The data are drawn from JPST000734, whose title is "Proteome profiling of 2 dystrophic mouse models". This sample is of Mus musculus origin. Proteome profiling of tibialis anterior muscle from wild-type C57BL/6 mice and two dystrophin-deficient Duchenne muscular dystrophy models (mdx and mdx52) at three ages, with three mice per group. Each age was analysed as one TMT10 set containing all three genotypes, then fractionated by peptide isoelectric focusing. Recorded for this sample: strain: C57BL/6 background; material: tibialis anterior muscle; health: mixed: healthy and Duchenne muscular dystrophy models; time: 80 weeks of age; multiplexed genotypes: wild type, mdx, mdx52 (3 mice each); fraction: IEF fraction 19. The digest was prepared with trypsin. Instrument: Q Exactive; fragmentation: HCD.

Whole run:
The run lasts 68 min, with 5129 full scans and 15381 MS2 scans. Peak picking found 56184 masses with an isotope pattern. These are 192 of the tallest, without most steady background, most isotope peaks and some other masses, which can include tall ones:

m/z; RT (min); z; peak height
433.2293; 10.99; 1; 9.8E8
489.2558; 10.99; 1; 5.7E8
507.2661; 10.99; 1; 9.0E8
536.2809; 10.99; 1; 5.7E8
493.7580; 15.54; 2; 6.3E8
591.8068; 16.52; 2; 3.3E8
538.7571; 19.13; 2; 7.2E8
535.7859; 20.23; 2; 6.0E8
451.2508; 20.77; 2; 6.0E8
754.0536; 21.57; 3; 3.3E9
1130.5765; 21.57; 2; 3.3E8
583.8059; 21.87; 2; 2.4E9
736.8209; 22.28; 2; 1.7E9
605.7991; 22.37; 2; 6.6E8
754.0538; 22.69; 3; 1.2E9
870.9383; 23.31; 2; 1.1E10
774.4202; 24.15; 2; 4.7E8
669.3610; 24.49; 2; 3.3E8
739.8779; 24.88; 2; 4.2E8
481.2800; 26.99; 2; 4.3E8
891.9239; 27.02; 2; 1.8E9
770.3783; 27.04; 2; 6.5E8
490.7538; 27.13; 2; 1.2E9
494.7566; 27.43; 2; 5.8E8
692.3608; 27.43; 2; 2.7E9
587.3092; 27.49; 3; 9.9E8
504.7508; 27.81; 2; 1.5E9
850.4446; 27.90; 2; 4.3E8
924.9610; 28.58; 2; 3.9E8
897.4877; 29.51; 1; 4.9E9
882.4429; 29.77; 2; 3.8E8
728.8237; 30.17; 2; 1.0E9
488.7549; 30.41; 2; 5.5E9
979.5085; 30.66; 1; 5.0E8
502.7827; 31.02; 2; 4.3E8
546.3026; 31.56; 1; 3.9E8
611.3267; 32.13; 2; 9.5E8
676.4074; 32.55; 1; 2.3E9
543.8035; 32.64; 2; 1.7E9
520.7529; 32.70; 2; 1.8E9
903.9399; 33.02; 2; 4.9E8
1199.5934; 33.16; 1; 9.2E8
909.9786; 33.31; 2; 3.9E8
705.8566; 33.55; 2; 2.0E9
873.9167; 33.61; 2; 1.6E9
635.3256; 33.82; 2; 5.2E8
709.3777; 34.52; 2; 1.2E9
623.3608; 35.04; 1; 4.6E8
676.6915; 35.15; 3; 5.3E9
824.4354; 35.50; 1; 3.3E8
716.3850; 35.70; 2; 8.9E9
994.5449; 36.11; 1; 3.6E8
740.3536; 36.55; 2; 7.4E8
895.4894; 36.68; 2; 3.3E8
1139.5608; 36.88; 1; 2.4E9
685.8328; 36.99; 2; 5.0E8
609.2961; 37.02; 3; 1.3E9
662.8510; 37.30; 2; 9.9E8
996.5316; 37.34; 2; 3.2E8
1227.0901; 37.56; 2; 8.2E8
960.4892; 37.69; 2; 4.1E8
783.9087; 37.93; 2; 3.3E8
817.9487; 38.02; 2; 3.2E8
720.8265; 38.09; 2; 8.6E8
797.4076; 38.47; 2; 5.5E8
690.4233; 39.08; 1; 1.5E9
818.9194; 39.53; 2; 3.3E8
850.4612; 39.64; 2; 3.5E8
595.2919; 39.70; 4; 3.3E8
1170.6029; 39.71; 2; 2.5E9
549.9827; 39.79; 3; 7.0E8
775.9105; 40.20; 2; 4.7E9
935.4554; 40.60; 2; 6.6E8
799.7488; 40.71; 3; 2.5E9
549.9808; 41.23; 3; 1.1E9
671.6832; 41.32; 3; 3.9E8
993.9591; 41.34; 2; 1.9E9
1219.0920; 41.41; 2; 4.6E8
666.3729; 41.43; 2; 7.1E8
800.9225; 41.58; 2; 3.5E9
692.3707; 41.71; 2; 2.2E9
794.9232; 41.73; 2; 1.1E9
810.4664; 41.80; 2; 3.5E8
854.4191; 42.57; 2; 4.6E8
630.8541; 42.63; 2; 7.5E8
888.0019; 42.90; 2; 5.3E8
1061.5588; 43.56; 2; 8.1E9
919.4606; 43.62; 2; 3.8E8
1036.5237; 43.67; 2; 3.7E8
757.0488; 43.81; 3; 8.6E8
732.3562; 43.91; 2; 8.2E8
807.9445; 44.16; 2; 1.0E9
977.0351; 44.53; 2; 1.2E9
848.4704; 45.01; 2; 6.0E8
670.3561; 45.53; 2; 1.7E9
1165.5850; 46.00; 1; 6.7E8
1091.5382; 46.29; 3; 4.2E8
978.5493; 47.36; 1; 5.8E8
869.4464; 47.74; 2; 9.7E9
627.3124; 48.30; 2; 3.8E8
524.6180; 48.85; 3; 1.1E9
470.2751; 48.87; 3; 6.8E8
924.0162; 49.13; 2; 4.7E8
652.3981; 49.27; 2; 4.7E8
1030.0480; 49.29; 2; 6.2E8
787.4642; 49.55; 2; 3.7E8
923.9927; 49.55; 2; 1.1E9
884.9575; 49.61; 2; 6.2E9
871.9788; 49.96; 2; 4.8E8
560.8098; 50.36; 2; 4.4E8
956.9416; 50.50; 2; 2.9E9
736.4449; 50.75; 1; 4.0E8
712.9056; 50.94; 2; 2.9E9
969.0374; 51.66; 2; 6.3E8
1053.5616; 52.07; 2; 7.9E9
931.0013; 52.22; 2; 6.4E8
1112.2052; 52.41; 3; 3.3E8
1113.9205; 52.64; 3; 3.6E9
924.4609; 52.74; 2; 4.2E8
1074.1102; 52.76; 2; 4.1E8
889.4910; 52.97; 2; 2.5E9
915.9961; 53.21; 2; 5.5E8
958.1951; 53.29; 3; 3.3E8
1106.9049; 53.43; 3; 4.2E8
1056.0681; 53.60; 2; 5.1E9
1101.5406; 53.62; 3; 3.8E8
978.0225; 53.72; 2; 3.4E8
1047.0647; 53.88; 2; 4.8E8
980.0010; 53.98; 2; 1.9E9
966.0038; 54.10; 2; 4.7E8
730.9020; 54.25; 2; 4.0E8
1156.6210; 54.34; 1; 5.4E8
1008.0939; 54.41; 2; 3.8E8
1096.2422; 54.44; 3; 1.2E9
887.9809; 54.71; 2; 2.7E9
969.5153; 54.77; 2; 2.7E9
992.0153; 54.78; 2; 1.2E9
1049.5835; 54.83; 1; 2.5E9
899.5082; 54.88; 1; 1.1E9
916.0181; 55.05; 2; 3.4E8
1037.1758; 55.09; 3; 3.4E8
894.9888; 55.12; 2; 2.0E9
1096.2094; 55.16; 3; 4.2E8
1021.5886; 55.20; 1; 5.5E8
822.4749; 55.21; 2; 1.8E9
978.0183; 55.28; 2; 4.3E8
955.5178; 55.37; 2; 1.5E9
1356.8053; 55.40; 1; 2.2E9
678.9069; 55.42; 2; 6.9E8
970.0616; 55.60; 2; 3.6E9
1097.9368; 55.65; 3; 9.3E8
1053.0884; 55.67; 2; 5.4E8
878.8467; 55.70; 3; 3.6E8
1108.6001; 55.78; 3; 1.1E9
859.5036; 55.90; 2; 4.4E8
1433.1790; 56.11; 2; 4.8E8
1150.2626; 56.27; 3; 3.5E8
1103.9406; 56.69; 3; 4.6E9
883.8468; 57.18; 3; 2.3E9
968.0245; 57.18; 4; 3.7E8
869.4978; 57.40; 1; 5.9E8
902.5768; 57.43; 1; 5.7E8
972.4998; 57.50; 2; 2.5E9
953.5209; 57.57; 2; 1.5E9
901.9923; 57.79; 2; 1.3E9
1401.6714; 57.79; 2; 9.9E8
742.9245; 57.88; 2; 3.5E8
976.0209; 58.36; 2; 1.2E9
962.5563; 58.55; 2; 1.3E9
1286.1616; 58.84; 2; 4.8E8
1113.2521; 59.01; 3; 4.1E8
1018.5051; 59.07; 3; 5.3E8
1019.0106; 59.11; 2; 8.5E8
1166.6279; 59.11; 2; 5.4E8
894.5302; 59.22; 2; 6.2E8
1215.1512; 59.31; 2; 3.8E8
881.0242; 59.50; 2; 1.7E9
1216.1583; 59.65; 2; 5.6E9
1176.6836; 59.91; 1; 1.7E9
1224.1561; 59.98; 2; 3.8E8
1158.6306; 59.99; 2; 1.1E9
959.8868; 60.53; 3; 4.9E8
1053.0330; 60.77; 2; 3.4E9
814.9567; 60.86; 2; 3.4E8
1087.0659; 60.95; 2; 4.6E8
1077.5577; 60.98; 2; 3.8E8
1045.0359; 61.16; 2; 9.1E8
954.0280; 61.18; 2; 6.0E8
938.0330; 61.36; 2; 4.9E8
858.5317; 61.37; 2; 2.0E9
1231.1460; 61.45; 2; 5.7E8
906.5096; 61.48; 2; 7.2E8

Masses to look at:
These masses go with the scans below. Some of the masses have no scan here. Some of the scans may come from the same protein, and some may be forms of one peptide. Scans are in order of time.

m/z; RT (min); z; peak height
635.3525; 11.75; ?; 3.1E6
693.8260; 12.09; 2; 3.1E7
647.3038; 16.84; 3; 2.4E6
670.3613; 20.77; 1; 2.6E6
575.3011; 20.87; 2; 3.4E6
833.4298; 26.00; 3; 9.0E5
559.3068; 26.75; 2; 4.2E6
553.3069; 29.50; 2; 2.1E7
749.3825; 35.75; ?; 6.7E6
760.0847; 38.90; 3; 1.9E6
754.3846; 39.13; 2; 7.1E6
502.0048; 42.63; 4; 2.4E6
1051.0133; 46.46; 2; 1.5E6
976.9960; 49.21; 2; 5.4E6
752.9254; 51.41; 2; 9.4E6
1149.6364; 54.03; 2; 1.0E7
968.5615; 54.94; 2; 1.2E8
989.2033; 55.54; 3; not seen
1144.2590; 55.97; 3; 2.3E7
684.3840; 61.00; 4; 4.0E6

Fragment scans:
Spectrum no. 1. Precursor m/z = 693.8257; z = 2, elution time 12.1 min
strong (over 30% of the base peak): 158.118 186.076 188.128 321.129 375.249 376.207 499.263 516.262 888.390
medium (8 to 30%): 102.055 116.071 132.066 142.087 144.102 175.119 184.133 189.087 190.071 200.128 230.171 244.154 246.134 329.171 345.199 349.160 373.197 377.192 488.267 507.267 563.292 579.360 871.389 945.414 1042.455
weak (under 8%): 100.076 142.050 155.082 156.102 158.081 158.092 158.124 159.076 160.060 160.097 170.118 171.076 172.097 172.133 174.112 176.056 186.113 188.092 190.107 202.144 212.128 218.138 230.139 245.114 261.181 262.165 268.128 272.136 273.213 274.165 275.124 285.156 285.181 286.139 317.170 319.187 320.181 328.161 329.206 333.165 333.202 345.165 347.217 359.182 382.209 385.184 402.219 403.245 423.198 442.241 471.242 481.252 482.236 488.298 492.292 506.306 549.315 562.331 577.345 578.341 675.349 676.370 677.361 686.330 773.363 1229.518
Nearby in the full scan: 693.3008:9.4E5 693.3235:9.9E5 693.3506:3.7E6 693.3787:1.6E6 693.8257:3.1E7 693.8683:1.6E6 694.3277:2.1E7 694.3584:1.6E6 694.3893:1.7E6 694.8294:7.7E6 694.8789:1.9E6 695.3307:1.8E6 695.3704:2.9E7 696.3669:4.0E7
Matched peaks: 158.092 [y1-17], 175.119 [y1], 230.171 [cleaved tag], 268.128 [int. GPP[+15.9949]], 328.161 [y3-17], 345.199 [b1], 402.219 [b2], 442.241 [y4], 482.236 [y5-17], 488.267 [a3], 499.263 [y5], 516.262 [b3], 686.330 [b5], 773.363 [b6], 871.389 [y9], 888.390 [b7], 945.414 [b8], 1042.455 [b9]
First choice: [+229.1629]-DGNP[+15.9949]GSDGPP[+15.9949]GR
Confidence in the match: 0.70
Protein: Collagen alpha-2(I) chain (Col1a2, Q01149), if the peptide is right

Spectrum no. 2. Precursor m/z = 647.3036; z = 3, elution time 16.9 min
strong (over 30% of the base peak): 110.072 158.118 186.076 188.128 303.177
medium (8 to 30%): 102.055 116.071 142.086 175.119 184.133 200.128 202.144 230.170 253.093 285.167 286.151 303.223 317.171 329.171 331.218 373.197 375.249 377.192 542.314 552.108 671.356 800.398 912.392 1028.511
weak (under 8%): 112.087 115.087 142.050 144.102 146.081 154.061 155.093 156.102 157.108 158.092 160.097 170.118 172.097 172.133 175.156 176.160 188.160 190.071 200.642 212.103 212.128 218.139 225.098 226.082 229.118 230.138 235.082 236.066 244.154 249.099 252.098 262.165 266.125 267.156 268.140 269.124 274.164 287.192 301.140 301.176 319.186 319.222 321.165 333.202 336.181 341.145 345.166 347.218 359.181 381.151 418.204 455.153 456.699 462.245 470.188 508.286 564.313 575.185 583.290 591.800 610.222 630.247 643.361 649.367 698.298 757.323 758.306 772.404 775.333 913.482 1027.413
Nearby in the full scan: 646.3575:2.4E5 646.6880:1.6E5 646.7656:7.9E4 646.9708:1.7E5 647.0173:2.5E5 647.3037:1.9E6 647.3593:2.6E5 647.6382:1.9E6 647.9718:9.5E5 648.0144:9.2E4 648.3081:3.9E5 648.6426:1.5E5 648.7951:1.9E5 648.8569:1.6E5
Matched peaks: 102.055 [imm(E)], 110.072 [imm(H)], 112.087 [imm(R-17)], 157.108 [y1-18], 158.092 [y1-17], 175.119 [y1], 230.170 [cleaved tag], 285.167 [y2-18], 286.151 [y2-17], 303.177 [y2], 303.223 [a1], 331.218 [b1], 341.145 [int. PNE], 381.151 [int. DHQ], 418.204 [y3], 456.699 [y7^2+], 470.188 [int. PNEE], 542.314 [b3], 583.290 [b8^2+], 630.247 [y5-17], 643.361 [a4], 671.356 [b4], 698.298 [int. PNEEID], 757.323 [y6-18], 758.306 [y6-17], 772.404 [a5], 775.333 [y6], 800.398 [b5], 912.392 [y7], 913.482 [b6], 1027.413 [y8], 1028.511 [b7]
First choice: [+229.1629]-TPNEEIDHQNDDQR
Confidence in the match: 0.99
Protein: Dedicator of cytokinesis protein 7 (Dock7, Q8R1A4)

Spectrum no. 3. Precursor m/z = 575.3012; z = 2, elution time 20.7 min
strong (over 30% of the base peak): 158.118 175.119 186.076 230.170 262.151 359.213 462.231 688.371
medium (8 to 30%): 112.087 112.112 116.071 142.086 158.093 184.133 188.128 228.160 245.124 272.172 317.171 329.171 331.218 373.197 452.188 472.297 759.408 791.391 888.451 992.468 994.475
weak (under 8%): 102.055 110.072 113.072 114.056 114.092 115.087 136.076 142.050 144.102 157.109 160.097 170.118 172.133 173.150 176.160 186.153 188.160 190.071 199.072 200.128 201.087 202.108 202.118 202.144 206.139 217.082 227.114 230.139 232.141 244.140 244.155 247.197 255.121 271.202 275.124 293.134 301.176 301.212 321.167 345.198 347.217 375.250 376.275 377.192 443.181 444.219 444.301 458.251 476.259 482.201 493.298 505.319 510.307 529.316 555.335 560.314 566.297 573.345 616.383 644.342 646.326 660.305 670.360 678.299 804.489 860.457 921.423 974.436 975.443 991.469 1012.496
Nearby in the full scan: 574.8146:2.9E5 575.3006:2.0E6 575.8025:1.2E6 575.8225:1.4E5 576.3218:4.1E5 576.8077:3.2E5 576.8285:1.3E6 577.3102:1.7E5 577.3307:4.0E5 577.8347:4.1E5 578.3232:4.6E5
Matched peaks: 102.055 [imm(E)], 112.087 [imm(R-17)], 157.109 [y1-18], 158.093 [y1-17], 175.119 [y1], 199.072 [int. TD-18], 201.087 [int. AE], 217.082 [int. TD], 230.170 [cleaved tag], 244.140 [y2-18], 245.124 [y2-17], 262.151 [y2], 331.218 [a1], 359.213 [b1], 444.219 [y4-18], 444.301 [a2], 462.231 [y4], 472.297 [b2], 555.335 [b3-18], 566.297 [prec-18^2+], 573.345 [b3], 670.360 [b4-18], 678.299 [y6], 688.371 [b4], 759.408 [b5], 791.391 [y7], 860.457 [a6], 888.451 [b6]
First choice: [+229.1629]-ELTDAESR
Confidence in the match: 0.99
Protein: Transcription factor EB (Tfeb, Q9R210)

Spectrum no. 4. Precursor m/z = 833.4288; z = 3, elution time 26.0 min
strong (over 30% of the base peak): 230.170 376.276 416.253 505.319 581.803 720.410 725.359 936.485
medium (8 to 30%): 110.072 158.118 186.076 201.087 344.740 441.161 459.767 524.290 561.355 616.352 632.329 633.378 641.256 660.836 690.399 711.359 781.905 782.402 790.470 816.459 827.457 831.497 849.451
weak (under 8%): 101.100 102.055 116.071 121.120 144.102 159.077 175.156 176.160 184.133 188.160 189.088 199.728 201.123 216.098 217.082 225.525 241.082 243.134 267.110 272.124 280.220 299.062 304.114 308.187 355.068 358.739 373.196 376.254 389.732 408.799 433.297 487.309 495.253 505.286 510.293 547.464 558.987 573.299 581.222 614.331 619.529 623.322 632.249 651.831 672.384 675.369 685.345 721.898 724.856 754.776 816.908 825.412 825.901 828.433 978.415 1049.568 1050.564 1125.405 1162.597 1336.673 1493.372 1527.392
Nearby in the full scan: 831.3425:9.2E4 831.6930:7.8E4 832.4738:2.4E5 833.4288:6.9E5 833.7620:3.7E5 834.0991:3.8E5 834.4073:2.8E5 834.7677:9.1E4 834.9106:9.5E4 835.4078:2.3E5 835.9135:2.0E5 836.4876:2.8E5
Matched peaks: 102.055 [imm(E)], 159.077 [int. TG], 189.088 [int. SE-28], 201.123 [int. LS], 216.098 [int. SQ], 217.082 [int. SE], 230.170 [cleaved tag], 243.134 [int. EL], 304.114 [int. SES], 308.187 [y3-18^2+], 358.739 [b2^2+], 376.276 [y1], 416.253 [b3^2+], 459.767 [b4^2+], 487.309 [y2-18], 505.319 [y2], 524.290 [b5^2+], 581.803 [b6^2+], 616.352 [y3-17], 623.322 [b7-18^2+], 632.329 [b7^2+], 633.378 [y3], 651.831 [b8-18^2+], 660.836 [b8^2+], 720.410 [y4], 725.359 [b9^2+], 781.905 [b10^2+], 782.402 [b10^2+ isotope], 816.908 [b11-17^2+], 825.412 [b11^2+], 831.497 [b3], 849.451 [y5], 936.485 [y6], 1049.568 [y7], 1050.564 [y7 isotope], 1162.597 [b6], 1336.673 [y10]
First choice: [+229.1629]-K[+229.1629]EDSEDTGELSESQEK[+229.1629]
Confidence in the match: 0.99
Protein: SH3 domain-binding glutamic acid-rich protein (Sh3bgr, Q9WUZ7)

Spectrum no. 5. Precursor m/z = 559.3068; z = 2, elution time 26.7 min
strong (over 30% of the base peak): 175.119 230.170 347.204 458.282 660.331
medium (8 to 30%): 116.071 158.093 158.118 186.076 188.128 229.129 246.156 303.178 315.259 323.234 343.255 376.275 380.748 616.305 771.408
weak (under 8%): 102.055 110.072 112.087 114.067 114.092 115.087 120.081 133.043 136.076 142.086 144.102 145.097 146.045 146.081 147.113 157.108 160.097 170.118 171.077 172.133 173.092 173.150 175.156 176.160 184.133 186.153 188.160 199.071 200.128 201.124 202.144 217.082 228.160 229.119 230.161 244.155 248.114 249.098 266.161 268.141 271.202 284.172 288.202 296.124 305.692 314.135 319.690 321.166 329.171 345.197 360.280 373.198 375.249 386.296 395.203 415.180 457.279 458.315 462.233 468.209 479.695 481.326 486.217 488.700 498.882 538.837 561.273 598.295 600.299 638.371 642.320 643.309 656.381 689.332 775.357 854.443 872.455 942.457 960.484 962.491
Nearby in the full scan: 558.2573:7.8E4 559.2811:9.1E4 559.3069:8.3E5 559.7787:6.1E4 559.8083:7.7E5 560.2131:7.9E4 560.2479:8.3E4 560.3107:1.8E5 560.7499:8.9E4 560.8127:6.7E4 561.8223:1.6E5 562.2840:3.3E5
Matched peaks: 112.087 [imm(R-17)], 145.097 [int. TA-28], 157.108 [y1-18], 158.093 [y1-17], 173.092 [int. TA], 175.119 [y1], 199.071 [int. TD-18], 217.082 [int. TD], 229.129 [y2-17], 230.170 [cleaved tag], 246.156 [y2], 296.124 [int. DPT-18], 314.135 [int. DPT], 315.259 [a1], 343.255 [b1], 347.204 [y3], 415.180 [int. PTDT], 458.282 [b2], 462.233 [y4], 486.217 [int. PTDTA], 638.371 [b4-18], 642.320 [y6-18], 643.309 [y6-17], 656.381 [b4], 660.331 [y6], 771.408 [b5], 775.357 [y7], 854.443 [b6-18], 872.455 [b6]
First choice: [+229.1629]-LDPTDTAR
Confidence in the match: 0.99
Protein: Cytosolic iron-sulfur assembly component 3 (Ciao3, Q7TMW6)

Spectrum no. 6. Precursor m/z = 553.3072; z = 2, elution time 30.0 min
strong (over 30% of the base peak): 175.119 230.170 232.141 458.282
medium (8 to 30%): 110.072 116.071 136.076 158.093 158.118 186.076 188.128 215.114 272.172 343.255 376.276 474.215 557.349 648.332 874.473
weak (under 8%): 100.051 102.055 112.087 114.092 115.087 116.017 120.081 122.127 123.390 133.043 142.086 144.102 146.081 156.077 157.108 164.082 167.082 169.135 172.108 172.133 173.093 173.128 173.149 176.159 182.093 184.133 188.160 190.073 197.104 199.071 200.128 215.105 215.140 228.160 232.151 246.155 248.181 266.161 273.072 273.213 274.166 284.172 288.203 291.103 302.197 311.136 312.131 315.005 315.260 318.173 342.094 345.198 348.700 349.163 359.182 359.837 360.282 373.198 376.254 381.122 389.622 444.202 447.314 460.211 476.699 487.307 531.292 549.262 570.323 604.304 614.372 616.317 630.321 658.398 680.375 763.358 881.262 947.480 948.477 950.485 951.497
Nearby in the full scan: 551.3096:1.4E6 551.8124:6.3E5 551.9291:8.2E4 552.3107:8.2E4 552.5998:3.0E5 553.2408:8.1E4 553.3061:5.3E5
Matched peaks: 112.087 [imm(R-17)], 157.108 [y1-18], 158.093 [y1-17], 175.119 [y1], 215.105 [int. DV], 215.114 [y2-17], 230.170 [cleaved tag], 232.141 [y2], 315.260 [a1], 343.255 [b1], 458.282 [b2], 549.262 [y5], 557.349 [b3], 630.321 [y6-18], 648.332 [y6], 658.398 [b4], 763.358 [y7], 874.473 [b6]
First choice: [+229.1629]-IDVTTDGR
Confidence in the match: 0.99
Protein: CCA tRNA nucleotidyltransferase 1, mitochondrial (Trnt1, Q8K1J6)

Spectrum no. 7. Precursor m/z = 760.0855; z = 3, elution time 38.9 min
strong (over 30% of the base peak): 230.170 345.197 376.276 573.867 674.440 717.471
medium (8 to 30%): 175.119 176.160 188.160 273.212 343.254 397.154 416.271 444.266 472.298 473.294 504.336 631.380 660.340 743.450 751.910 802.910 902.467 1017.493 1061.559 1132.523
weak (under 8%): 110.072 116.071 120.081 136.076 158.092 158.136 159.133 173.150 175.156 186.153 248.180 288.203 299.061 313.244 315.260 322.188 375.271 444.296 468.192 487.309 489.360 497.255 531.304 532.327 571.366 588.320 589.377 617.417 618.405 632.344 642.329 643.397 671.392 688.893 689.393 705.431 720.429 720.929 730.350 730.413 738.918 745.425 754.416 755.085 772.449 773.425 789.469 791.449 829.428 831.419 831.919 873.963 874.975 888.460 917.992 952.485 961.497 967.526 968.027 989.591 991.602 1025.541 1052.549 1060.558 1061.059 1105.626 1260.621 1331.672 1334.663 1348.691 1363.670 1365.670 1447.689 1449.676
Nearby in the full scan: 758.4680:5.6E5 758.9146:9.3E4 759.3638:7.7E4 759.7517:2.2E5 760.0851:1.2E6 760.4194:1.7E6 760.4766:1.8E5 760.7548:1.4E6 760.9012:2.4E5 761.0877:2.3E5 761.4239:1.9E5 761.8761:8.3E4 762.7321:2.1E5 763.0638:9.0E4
Matched peaks: no ion series assigned
First choice: unassigned

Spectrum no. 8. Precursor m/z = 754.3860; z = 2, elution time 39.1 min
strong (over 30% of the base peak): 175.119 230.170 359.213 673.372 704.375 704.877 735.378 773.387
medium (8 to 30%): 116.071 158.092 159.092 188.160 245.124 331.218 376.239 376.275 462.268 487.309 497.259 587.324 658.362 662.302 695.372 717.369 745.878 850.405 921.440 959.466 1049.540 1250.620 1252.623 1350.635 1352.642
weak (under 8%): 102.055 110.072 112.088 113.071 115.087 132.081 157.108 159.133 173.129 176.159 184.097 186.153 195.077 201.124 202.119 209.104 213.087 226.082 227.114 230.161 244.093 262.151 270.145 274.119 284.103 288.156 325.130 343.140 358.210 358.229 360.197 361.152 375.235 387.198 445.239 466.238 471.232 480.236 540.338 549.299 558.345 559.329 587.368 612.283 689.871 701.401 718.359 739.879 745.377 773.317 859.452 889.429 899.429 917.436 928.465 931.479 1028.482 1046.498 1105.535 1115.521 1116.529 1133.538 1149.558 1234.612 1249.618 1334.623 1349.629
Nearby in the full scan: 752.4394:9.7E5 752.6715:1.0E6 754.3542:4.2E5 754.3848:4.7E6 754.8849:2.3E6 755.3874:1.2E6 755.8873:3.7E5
Matched peaks: 102.055 [imm(E)], 112.088 [imm(R-17)], 157.108 [y1-18], 158.092 [y1-17], 159.092 [imm(W)], 173.129 [int. SL-28], 175.119 [y1], 201.124 [int. SL], 230.170 [cleaved tag], 245.124 [y2-17], 262.151 [y2], 270.145 [int. SSL-18], 274.119 [int. WS], 288.156 [int. SSL], 331.218 [a1], 343.140 [int. WSS-18], 358.210 [y3-17], 359.213 [b1], 361.152 [int. WSS], 375.235 [y3], 445.239 [y4-17], 462.268 [y4], 471.232 [b5-18^2+], 480.236 [b5^2+], 549.299 [y5], 559.329 [a2], 587.324 [b2], 658.362 [b3], 717.369 [y6-18], 718.359 [y6-17], 735.378 [y6], 745.377 [prec-18^2+], 773.387 [b4], 850.405 [y7], 921.440 [y8], 931.479 [a5], 959.466 [b5], 1028.482 [b6-18], 1046.498 [b6], 1105.535 [a7], 1115.521 [b7-18], 1116.529 [b7-18 isotope], 1133.538 [b7], 1149.558 [y9]
First choice: [+229.1629]-EK[+100.0160]ADWSSLSR
Confidence in the match: 0.90
Protein: Cytochrome c oxidase subunit 4 isoform 1, mitochondrial (Cox4i1, P19783)

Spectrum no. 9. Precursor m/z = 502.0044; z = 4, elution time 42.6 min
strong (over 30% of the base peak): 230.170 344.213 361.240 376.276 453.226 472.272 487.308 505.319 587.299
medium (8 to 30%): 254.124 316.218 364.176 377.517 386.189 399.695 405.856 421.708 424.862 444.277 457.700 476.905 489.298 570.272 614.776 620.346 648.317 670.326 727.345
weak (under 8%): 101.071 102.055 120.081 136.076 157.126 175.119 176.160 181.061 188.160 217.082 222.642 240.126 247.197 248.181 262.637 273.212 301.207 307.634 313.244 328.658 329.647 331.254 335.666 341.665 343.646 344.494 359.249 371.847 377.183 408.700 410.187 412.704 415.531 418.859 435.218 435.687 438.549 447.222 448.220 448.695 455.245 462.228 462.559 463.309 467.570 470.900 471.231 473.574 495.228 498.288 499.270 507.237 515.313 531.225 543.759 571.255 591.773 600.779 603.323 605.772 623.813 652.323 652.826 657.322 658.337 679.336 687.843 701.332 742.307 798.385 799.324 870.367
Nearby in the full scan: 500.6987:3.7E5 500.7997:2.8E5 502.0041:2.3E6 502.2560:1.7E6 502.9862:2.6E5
Matched peaks: 101.071 [imm(Q)], 102.055 [imm(E)], 136.076 [imm(Y)], 230.170 [cleaved tag], 316.218 [a1], 329.647 [y3^2+], 344.213 [b1], 359.249 [y1-17], 376.276 [y1], 377.183 [y4-18^2+], 386.189 [y4^2+], 444.277 [a2], 455.245 [b2-17], 472.272 [b2], 487.308 [y2-18], 505.319 [y2], 570.272 [b3-17], 587.299 [b3], 623.813 [y9^2+], 658.337 [b4]
First choice: [+229.1629]-NQDATVYVGGLDEK[+229.1629], carrying a calcium ion in place of two protons (+37.947 Da) at an undetermined site
Confidence in the match: 0.90
Protein: Splicing factor 3B subunit 4 (Sf3b4, Q8QZY9)

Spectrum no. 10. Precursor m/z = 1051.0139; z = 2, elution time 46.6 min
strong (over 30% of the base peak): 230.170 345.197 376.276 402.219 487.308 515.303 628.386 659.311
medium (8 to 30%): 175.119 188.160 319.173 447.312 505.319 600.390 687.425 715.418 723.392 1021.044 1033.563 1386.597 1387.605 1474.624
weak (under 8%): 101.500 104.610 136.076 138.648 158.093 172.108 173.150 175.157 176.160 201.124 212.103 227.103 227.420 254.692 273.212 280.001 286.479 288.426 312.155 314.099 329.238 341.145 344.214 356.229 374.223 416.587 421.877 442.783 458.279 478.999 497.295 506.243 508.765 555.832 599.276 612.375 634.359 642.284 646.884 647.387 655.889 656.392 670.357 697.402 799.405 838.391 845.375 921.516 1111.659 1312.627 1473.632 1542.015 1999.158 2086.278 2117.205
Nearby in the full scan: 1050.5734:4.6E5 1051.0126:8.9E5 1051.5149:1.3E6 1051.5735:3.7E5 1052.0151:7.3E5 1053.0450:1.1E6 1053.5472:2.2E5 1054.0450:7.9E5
Matched peaks: 158.093 [y1-17], 175.119 [y1], 201.124 [int. LS], 212.103 [int. PGG], 227.103 [int. EP], 230.170 [cleaved tag], 319.173 [y3], 341.145 [int. GEPG], 345.197 [b1], 374.223 [a2], 402.219 [b2], 487.308 [a3], 497.295 [b3-18], 515.303 [b3], 600.390 [a4], 628.386 [b4], 642.284 [y7-17], 659.311 [y7], 687.425 [a5], 697.402 [b5-18], 715.418 [b5], 845.375 [y9], 1386.597 [y14], 1473.632 [y15]
First choice: [+229.1629]-DGLLSPGSWNGEPGGEGSR
Confidence in the match: 0.99
Protein: Junctophilin-2 (Jph2, Q9ET78)

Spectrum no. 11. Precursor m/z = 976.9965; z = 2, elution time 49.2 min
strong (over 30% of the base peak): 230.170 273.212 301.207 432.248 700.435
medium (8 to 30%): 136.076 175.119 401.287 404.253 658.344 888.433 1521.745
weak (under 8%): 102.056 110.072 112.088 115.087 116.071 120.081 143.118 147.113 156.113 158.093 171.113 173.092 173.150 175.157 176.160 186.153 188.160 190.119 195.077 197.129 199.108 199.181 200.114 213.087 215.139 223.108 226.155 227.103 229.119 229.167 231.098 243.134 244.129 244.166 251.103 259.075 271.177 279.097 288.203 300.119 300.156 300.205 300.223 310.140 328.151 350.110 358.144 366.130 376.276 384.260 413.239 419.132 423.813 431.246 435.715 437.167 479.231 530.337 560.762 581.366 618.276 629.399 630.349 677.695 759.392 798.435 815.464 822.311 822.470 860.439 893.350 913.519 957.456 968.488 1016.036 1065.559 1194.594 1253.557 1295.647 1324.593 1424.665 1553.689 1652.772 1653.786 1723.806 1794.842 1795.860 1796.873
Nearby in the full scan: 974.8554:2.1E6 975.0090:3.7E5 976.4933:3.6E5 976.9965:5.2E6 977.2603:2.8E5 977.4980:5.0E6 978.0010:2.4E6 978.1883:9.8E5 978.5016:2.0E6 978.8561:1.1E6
Matched peaks: 102.056 [imm(E)], 112.088 [imm(R-17)], 136.076 [imm(Y)], 143.118 [int. AV-28], 158.093 [y1-17], 171.113 [int. AV], 175.119 [y1], 199.108 [int. PE-28], 213.087 [int. ET-18], 215.139 [int. EI-28], 223.108 [int. SY-28], 227.103 [int. PE], 229.119 [int. VE], 230.170 [cleaved tag], 231.098 [int. ET], 243.134 [int. EI], 251.103 [int. SY], 271.177 [y2-17], 273.212 [a1], 279.097 [int. YD], 288.203 [y2], 300.156 [int. AVE], 301.207 [b1], 310.140 [int. PET-18], 328.151 [int. PET], 358.144 [int. MPE], 366.130 [int. SYD], 384.260 [y3-17], 401.287 [y3], 404.253 [a2], 413.239 [int. AVEI], 432.248 [b2], 437.167 [int. SYDA], 629.399 [y5], 630.349 [a4], 658.344 [b4], 700.435 [y6], 759.392 [b5], 798.435 [y7-17], 815.464 [y7], 860.439 [a6], 888.433 [b6], 957.456 [b7-18], 968.488 [prec-17^2+], 1065.559 [y9], 1194.594 [y10], 1253.557 [b9], 1295.647 [y11], 1324.593 [b10], 1521.745 [y13], 1652.772 [y14], 1653.786 [y14 isotope]
First choice: [+229.1629]-AMPETESYDAVEIIR
Confidence in the match: 0.99
Protein: Xin actin-binding repeat-containing protein 2 (Xirp2, Q4U4S6)

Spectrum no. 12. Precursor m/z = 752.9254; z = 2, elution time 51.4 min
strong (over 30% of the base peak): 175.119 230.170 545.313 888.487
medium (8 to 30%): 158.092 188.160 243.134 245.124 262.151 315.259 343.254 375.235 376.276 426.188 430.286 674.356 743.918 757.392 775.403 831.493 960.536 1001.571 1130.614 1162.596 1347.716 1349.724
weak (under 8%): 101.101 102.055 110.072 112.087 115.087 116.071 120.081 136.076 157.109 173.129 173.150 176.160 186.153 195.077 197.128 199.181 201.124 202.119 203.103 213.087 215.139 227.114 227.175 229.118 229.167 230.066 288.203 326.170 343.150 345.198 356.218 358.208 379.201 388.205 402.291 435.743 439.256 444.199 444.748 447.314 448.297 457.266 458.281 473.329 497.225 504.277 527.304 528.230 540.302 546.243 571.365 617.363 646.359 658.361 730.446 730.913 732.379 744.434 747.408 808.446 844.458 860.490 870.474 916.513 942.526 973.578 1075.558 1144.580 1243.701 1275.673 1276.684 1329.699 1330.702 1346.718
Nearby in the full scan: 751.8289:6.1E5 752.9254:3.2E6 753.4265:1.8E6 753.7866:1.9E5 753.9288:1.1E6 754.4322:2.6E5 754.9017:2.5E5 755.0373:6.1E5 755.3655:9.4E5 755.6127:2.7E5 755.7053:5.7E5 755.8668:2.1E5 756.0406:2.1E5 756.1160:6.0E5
Matched peaks: 102.055 [imm(E)], 112.087 [imm(R-17)], 157.109 [y1-18], 158.092 [y1-17], 173.129 [int. IS-28], 175.119 [y1], 197.128 [int. TL-18], 199.181 [int. LL-28], 201.124 [int. IS], 215.139 [int. TL], 227.175 [int. LL], 230.170 [cleaved tag], 243.134 [int. LE], 245.124 [y2-17], 262.151 [y2], 315.259 [a1], 343.254 [b1], 356.218 [int. LLE], 358.208 [y3-17], 375.235 [y3], 402.291 [a2], 430.286 [b2], 457.266 [int. ETLL], 504.277 [y4], 527.304 [b3-18], 545.313 [b3], 617.363 [y5], 646.359 [a4], 674.356 [b4], 730.446 [y6], 743.918 [prec-18^2+], 747.408 [a5], 757.392 [b5-18], 775.403 [b5], 831.493 [y7], 860.490 [a6], 870.474 [b6-18], 888.487 [b6], 942.526 [y8-18], 960.536 [y8], 973.578 [a7], 1001.571 [b7], 1075.558 [y9], 1130.614 [b8], 1144.580 [y10-18], 1162.596 [y10], 1243.701 [b9]
First choice: [+229.1629]-LSDETLLEISR
Confidence in the match: 0.99
Protein: Hexokinase-2 (Hk2, O08528)

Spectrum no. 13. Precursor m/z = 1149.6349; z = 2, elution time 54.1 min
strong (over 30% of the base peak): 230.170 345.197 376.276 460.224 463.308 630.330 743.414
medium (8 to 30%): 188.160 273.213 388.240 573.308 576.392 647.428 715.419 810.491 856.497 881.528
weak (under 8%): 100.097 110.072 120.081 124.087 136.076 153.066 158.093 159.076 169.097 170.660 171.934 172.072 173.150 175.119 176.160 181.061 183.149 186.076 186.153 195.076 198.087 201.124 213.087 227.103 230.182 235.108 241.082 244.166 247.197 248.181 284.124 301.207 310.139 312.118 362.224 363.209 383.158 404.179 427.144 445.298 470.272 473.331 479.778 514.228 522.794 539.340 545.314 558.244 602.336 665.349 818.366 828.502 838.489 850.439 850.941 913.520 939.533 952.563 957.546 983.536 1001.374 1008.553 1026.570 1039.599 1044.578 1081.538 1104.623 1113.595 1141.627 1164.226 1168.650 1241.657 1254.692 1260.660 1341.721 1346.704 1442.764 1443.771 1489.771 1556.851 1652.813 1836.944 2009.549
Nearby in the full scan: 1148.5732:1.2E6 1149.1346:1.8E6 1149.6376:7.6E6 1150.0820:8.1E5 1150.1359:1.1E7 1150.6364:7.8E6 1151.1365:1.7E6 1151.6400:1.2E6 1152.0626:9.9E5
Matched peaks: 136.076 [imm(Y)], 159.076 [int. SA], 201.124 [int. IS], 230.170 [cleaved tag], 235.108 [int. AY], 345.197 [b1], 376.276 [y1], 404.179 [int. TSSQ], 445.298 [y2-18], 460.224 [b2], 463.308 [y2], 545.314 [a3], 573.308 [b3], 576.392 [y3], 602.336 [a4], 630.330 [b4], 647.428 [y4], 715.419 [a5], 743.414 [b5], 810.491 [y5], 828.502 [a6], 838.489 [b6-18], 856.497 [b6], 881.528 [y6], 939.533 [b7-18], 952.563 [y7], 957.546 [b7], 1026.570 [b8-18], 1039.599 [y8], 1044.578 [b8], 1113.595 [b9-18], 1241.657 [b10-18], 1254.692 [y10], 1341.721 [y11], 1346.704 [b11], 1442.764 [y12], 1443.771 [y12 isotope]
First choice: [+229.1629]-DDLGLITSSQSAAYAISK[+229.1629]
Confidence in the match: 0.99
Protein: Solute carrier family 37 (glucose-6-phosphate transporter), member 4 (Slc37a4, A0A1L1SUI3)

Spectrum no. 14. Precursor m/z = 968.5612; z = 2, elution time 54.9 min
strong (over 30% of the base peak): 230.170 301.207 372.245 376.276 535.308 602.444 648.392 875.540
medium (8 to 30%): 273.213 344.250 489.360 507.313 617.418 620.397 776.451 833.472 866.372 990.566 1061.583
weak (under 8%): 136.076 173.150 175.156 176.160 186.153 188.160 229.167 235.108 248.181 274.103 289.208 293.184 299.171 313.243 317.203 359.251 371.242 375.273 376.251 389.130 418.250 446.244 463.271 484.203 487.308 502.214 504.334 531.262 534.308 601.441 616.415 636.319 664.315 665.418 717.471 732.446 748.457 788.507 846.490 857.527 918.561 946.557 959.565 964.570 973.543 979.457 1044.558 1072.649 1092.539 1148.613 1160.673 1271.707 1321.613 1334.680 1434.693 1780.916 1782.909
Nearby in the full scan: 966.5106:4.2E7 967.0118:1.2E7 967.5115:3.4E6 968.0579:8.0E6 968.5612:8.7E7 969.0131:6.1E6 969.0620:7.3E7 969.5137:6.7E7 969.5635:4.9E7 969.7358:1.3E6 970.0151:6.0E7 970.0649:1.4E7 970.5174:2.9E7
Matched peaks: 136.076 [imm(Y)], 230.170 [cleaved tag], 235.108 [int. AY], 273.213 [a1], 274.103 [int. N[+0.9840]SA], 299.171 [int. LQG], 301.207 [b1], 344.250 [a2], 359.251 [y1-17], 372.245 [b2], 376.276 [y1], 389.130 [int. N[+0.9840]SAD], 489.360 [y2], 507.313 [a3], 535.308 [b3], 602.444 [y3], 620.397 [a4], 648.392 [b4], 717.471 [y4], 748.457 [a5], 776.451 [b5], 788.507 [y5], 833.472 [b6], 857.527 [y6-18], 875.540 [y6], 918.561 [a7], 946.557 [b7], 959.565 [prec-18^2+], 973.543 [y7-17], 990.566 [y7], 1044.558 [b8-17], 1061.583 [b8], 1148.613 [b9], 1160.673 [y9], 1271.707 [y10-17], 1334.680 [b11]
First choice: [+229.1629]-AAYLQGLN[+0.9840]SADLLK[+229.1629]
Confidence in the match: 0.99
Protein: Myosin-2 (Myh2, G3UW82)

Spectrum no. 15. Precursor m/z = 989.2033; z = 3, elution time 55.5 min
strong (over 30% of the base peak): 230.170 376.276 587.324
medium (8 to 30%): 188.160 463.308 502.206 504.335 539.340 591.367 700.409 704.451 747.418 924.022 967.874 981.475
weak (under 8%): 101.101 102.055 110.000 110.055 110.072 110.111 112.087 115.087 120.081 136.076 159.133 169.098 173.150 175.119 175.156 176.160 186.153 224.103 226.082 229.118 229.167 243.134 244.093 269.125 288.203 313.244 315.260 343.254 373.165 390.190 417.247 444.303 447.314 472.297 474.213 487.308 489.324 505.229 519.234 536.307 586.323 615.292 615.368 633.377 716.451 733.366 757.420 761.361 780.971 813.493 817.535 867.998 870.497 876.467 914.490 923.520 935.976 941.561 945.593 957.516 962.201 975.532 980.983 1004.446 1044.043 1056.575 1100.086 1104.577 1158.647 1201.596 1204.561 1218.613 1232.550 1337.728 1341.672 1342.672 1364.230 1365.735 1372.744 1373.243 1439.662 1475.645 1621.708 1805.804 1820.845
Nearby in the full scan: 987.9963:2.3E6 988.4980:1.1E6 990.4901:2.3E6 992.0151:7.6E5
Matched peaks: 102.055 [imm(E)], 230.170 [cleaved tag], 315.260 [a1], 343.254 [b1], 376.276 [y1], 444.303 [a2], 463.308 [y2], 472.297 [b2], 587.324 [b3], 591.367 [y3], 615.368 [int. K[+229.1629]EQ], 700.409 [b4], 704.451 [y4], 716.451 [y8^2+], 780.971 [y9^2+], 813.493 [b5], 817.535 [y5], 945.593 [y6], 967.874 [prec-64^3+], 1056.575 [b7], 1341.672 [b10-64], 1342.672 [b10-64 isotope]
First choice: [+229.1629]-LEDLLQDSM[+15.9949]DEK[+229.1629]EQLIQSK[+229.1629]
Confidence in the match: 0.99
Protein: Microtubule-actin cross-linking factor 1, isoforms 1/2/3/4 (Macf1, Q9QXZ0)

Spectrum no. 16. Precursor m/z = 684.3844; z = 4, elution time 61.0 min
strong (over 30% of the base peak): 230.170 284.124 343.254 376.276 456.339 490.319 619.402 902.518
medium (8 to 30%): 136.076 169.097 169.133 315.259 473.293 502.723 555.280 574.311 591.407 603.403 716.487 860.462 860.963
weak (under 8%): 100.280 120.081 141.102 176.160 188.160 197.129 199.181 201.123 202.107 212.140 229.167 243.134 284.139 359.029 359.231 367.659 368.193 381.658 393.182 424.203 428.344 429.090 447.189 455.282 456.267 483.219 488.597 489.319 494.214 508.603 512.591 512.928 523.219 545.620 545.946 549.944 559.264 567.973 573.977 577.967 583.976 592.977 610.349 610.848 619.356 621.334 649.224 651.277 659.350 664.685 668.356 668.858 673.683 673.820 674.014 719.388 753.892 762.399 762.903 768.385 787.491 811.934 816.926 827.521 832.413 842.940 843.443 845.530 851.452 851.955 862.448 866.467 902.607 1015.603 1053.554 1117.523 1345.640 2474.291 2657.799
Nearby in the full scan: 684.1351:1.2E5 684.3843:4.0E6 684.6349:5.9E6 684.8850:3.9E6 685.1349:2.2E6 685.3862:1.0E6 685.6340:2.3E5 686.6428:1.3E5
Matched peaks: 136.076 [imm(Y)], 141.102 [int. PA-28], 169.097 [int. PA], 169.133 [int. PV-28], 197.129 [int. PV], 230.170 [cleaved tag], 243.134 [int. LE], 284.124 [int. PAD], 315.259 [a1], 343.254 [b1], 368.193 [int. PVGN], 376.276 [y1], 428.344 [a2], 447.189 [int. YPAD], 456.339 [b2], 473.293 [y2-17], 490.319 [y2], 591.407 [a3], 603.403 [y3], 619.402 [b3], 649.224 [int. PVGND[+37.9469]Q], 668.356 [y9-17^2+], 668.858 [y9-17^2+ isotope], 716.487 [y4], 753.892 [y11-17^2+], 762.399 [y11^2+], 762.903 [y11^2+ isotope], 787.491 [b5], 811.934 [y12^2+], 827.521 [y5-18], 845.530 [y5], 851.452 [y13-18^2+], 851.955 [y13-17^2+], 860.462 [y13^2+], 860.963 [y13^2+ isotope], 902.518 [b6], 1015.603 [b7]
First choice: [+229.1629]-LLYPADIPVGNDQLLELLNK[+229.1629] with a calcium ion in place of two protons (+37.947 Da); the site is not settled
Confidence in the match: 0.90
Protein: Periostin (Postn, Q62009)

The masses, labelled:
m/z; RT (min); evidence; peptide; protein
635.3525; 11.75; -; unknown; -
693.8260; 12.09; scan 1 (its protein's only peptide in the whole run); [+229.1629]-DGNP[+15.9949]GSDGPP[+15.9949]GR (uncertain); Col1a2, if the peptide is right (rests on one peptide)
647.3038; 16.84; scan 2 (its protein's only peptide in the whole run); [+229.1629]-TPNEEIDHQNDDQR; Dock7 (rests on one peptide)
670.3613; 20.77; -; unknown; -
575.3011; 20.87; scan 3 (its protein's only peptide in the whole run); [+229.1629]-ELTDAESR; Tfeb (rests on one peptide)
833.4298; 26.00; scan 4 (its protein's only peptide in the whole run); [+229.1629]-K[+229.1629]EDSEDTGELSESQEK[+229.1629]; Sh3bgr (rests on one peptide)
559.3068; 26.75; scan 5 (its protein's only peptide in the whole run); [+229.1629]-LDPTDTAR; Ciao3 (rests on one peptide)
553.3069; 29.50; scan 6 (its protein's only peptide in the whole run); [+229.1629]-IDVTTDGR; Trnt1 (rests on one peptide)
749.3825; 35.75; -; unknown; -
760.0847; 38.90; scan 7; unknown; -
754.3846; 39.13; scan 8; [+229.1629]-EK[+100.0160]ADWSSLSR; Cox4i1
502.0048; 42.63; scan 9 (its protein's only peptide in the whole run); [+229.1629]-NQDATVYVGGLDEK[+229.1629] with a calcium ion in place of two protons (+37.947 Da) (unlocalised); Sf3b4 (rests on one peptide)
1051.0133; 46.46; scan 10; [+229.1629]-DGLLSPGSWNGEPGGEGSR; Jph2
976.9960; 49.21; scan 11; [+229.1629]-AMPETESYDAVEIIR; Xirp2
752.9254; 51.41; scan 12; [+229.1629]-LSDETLLEISR; Hk2
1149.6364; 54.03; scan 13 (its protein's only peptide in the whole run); [+229.1629]-DDLGLITSSQSAAYAISK[+229.1629]; Slc37a4 (rests on one peptide)
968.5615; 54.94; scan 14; [+229.1629]-AAYLQGLN[+0.9840]SADLLK[+229.1629]; Myh2
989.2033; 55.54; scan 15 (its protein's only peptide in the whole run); [+229.1629]-LEDLLQDSM[+15.9949]DEK[+229.1629]EQLIQSK[+229.1629]; Macf1 (rests on one peptide)
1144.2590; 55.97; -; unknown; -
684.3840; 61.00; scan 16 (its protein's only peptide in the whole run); [+229.1629]-LLYPADIPVGNDQLLELLNK[+229.1629] with a calcium ion in place of two protons (+37.947 Da); the site is not settled; Postn (rests on one peptide)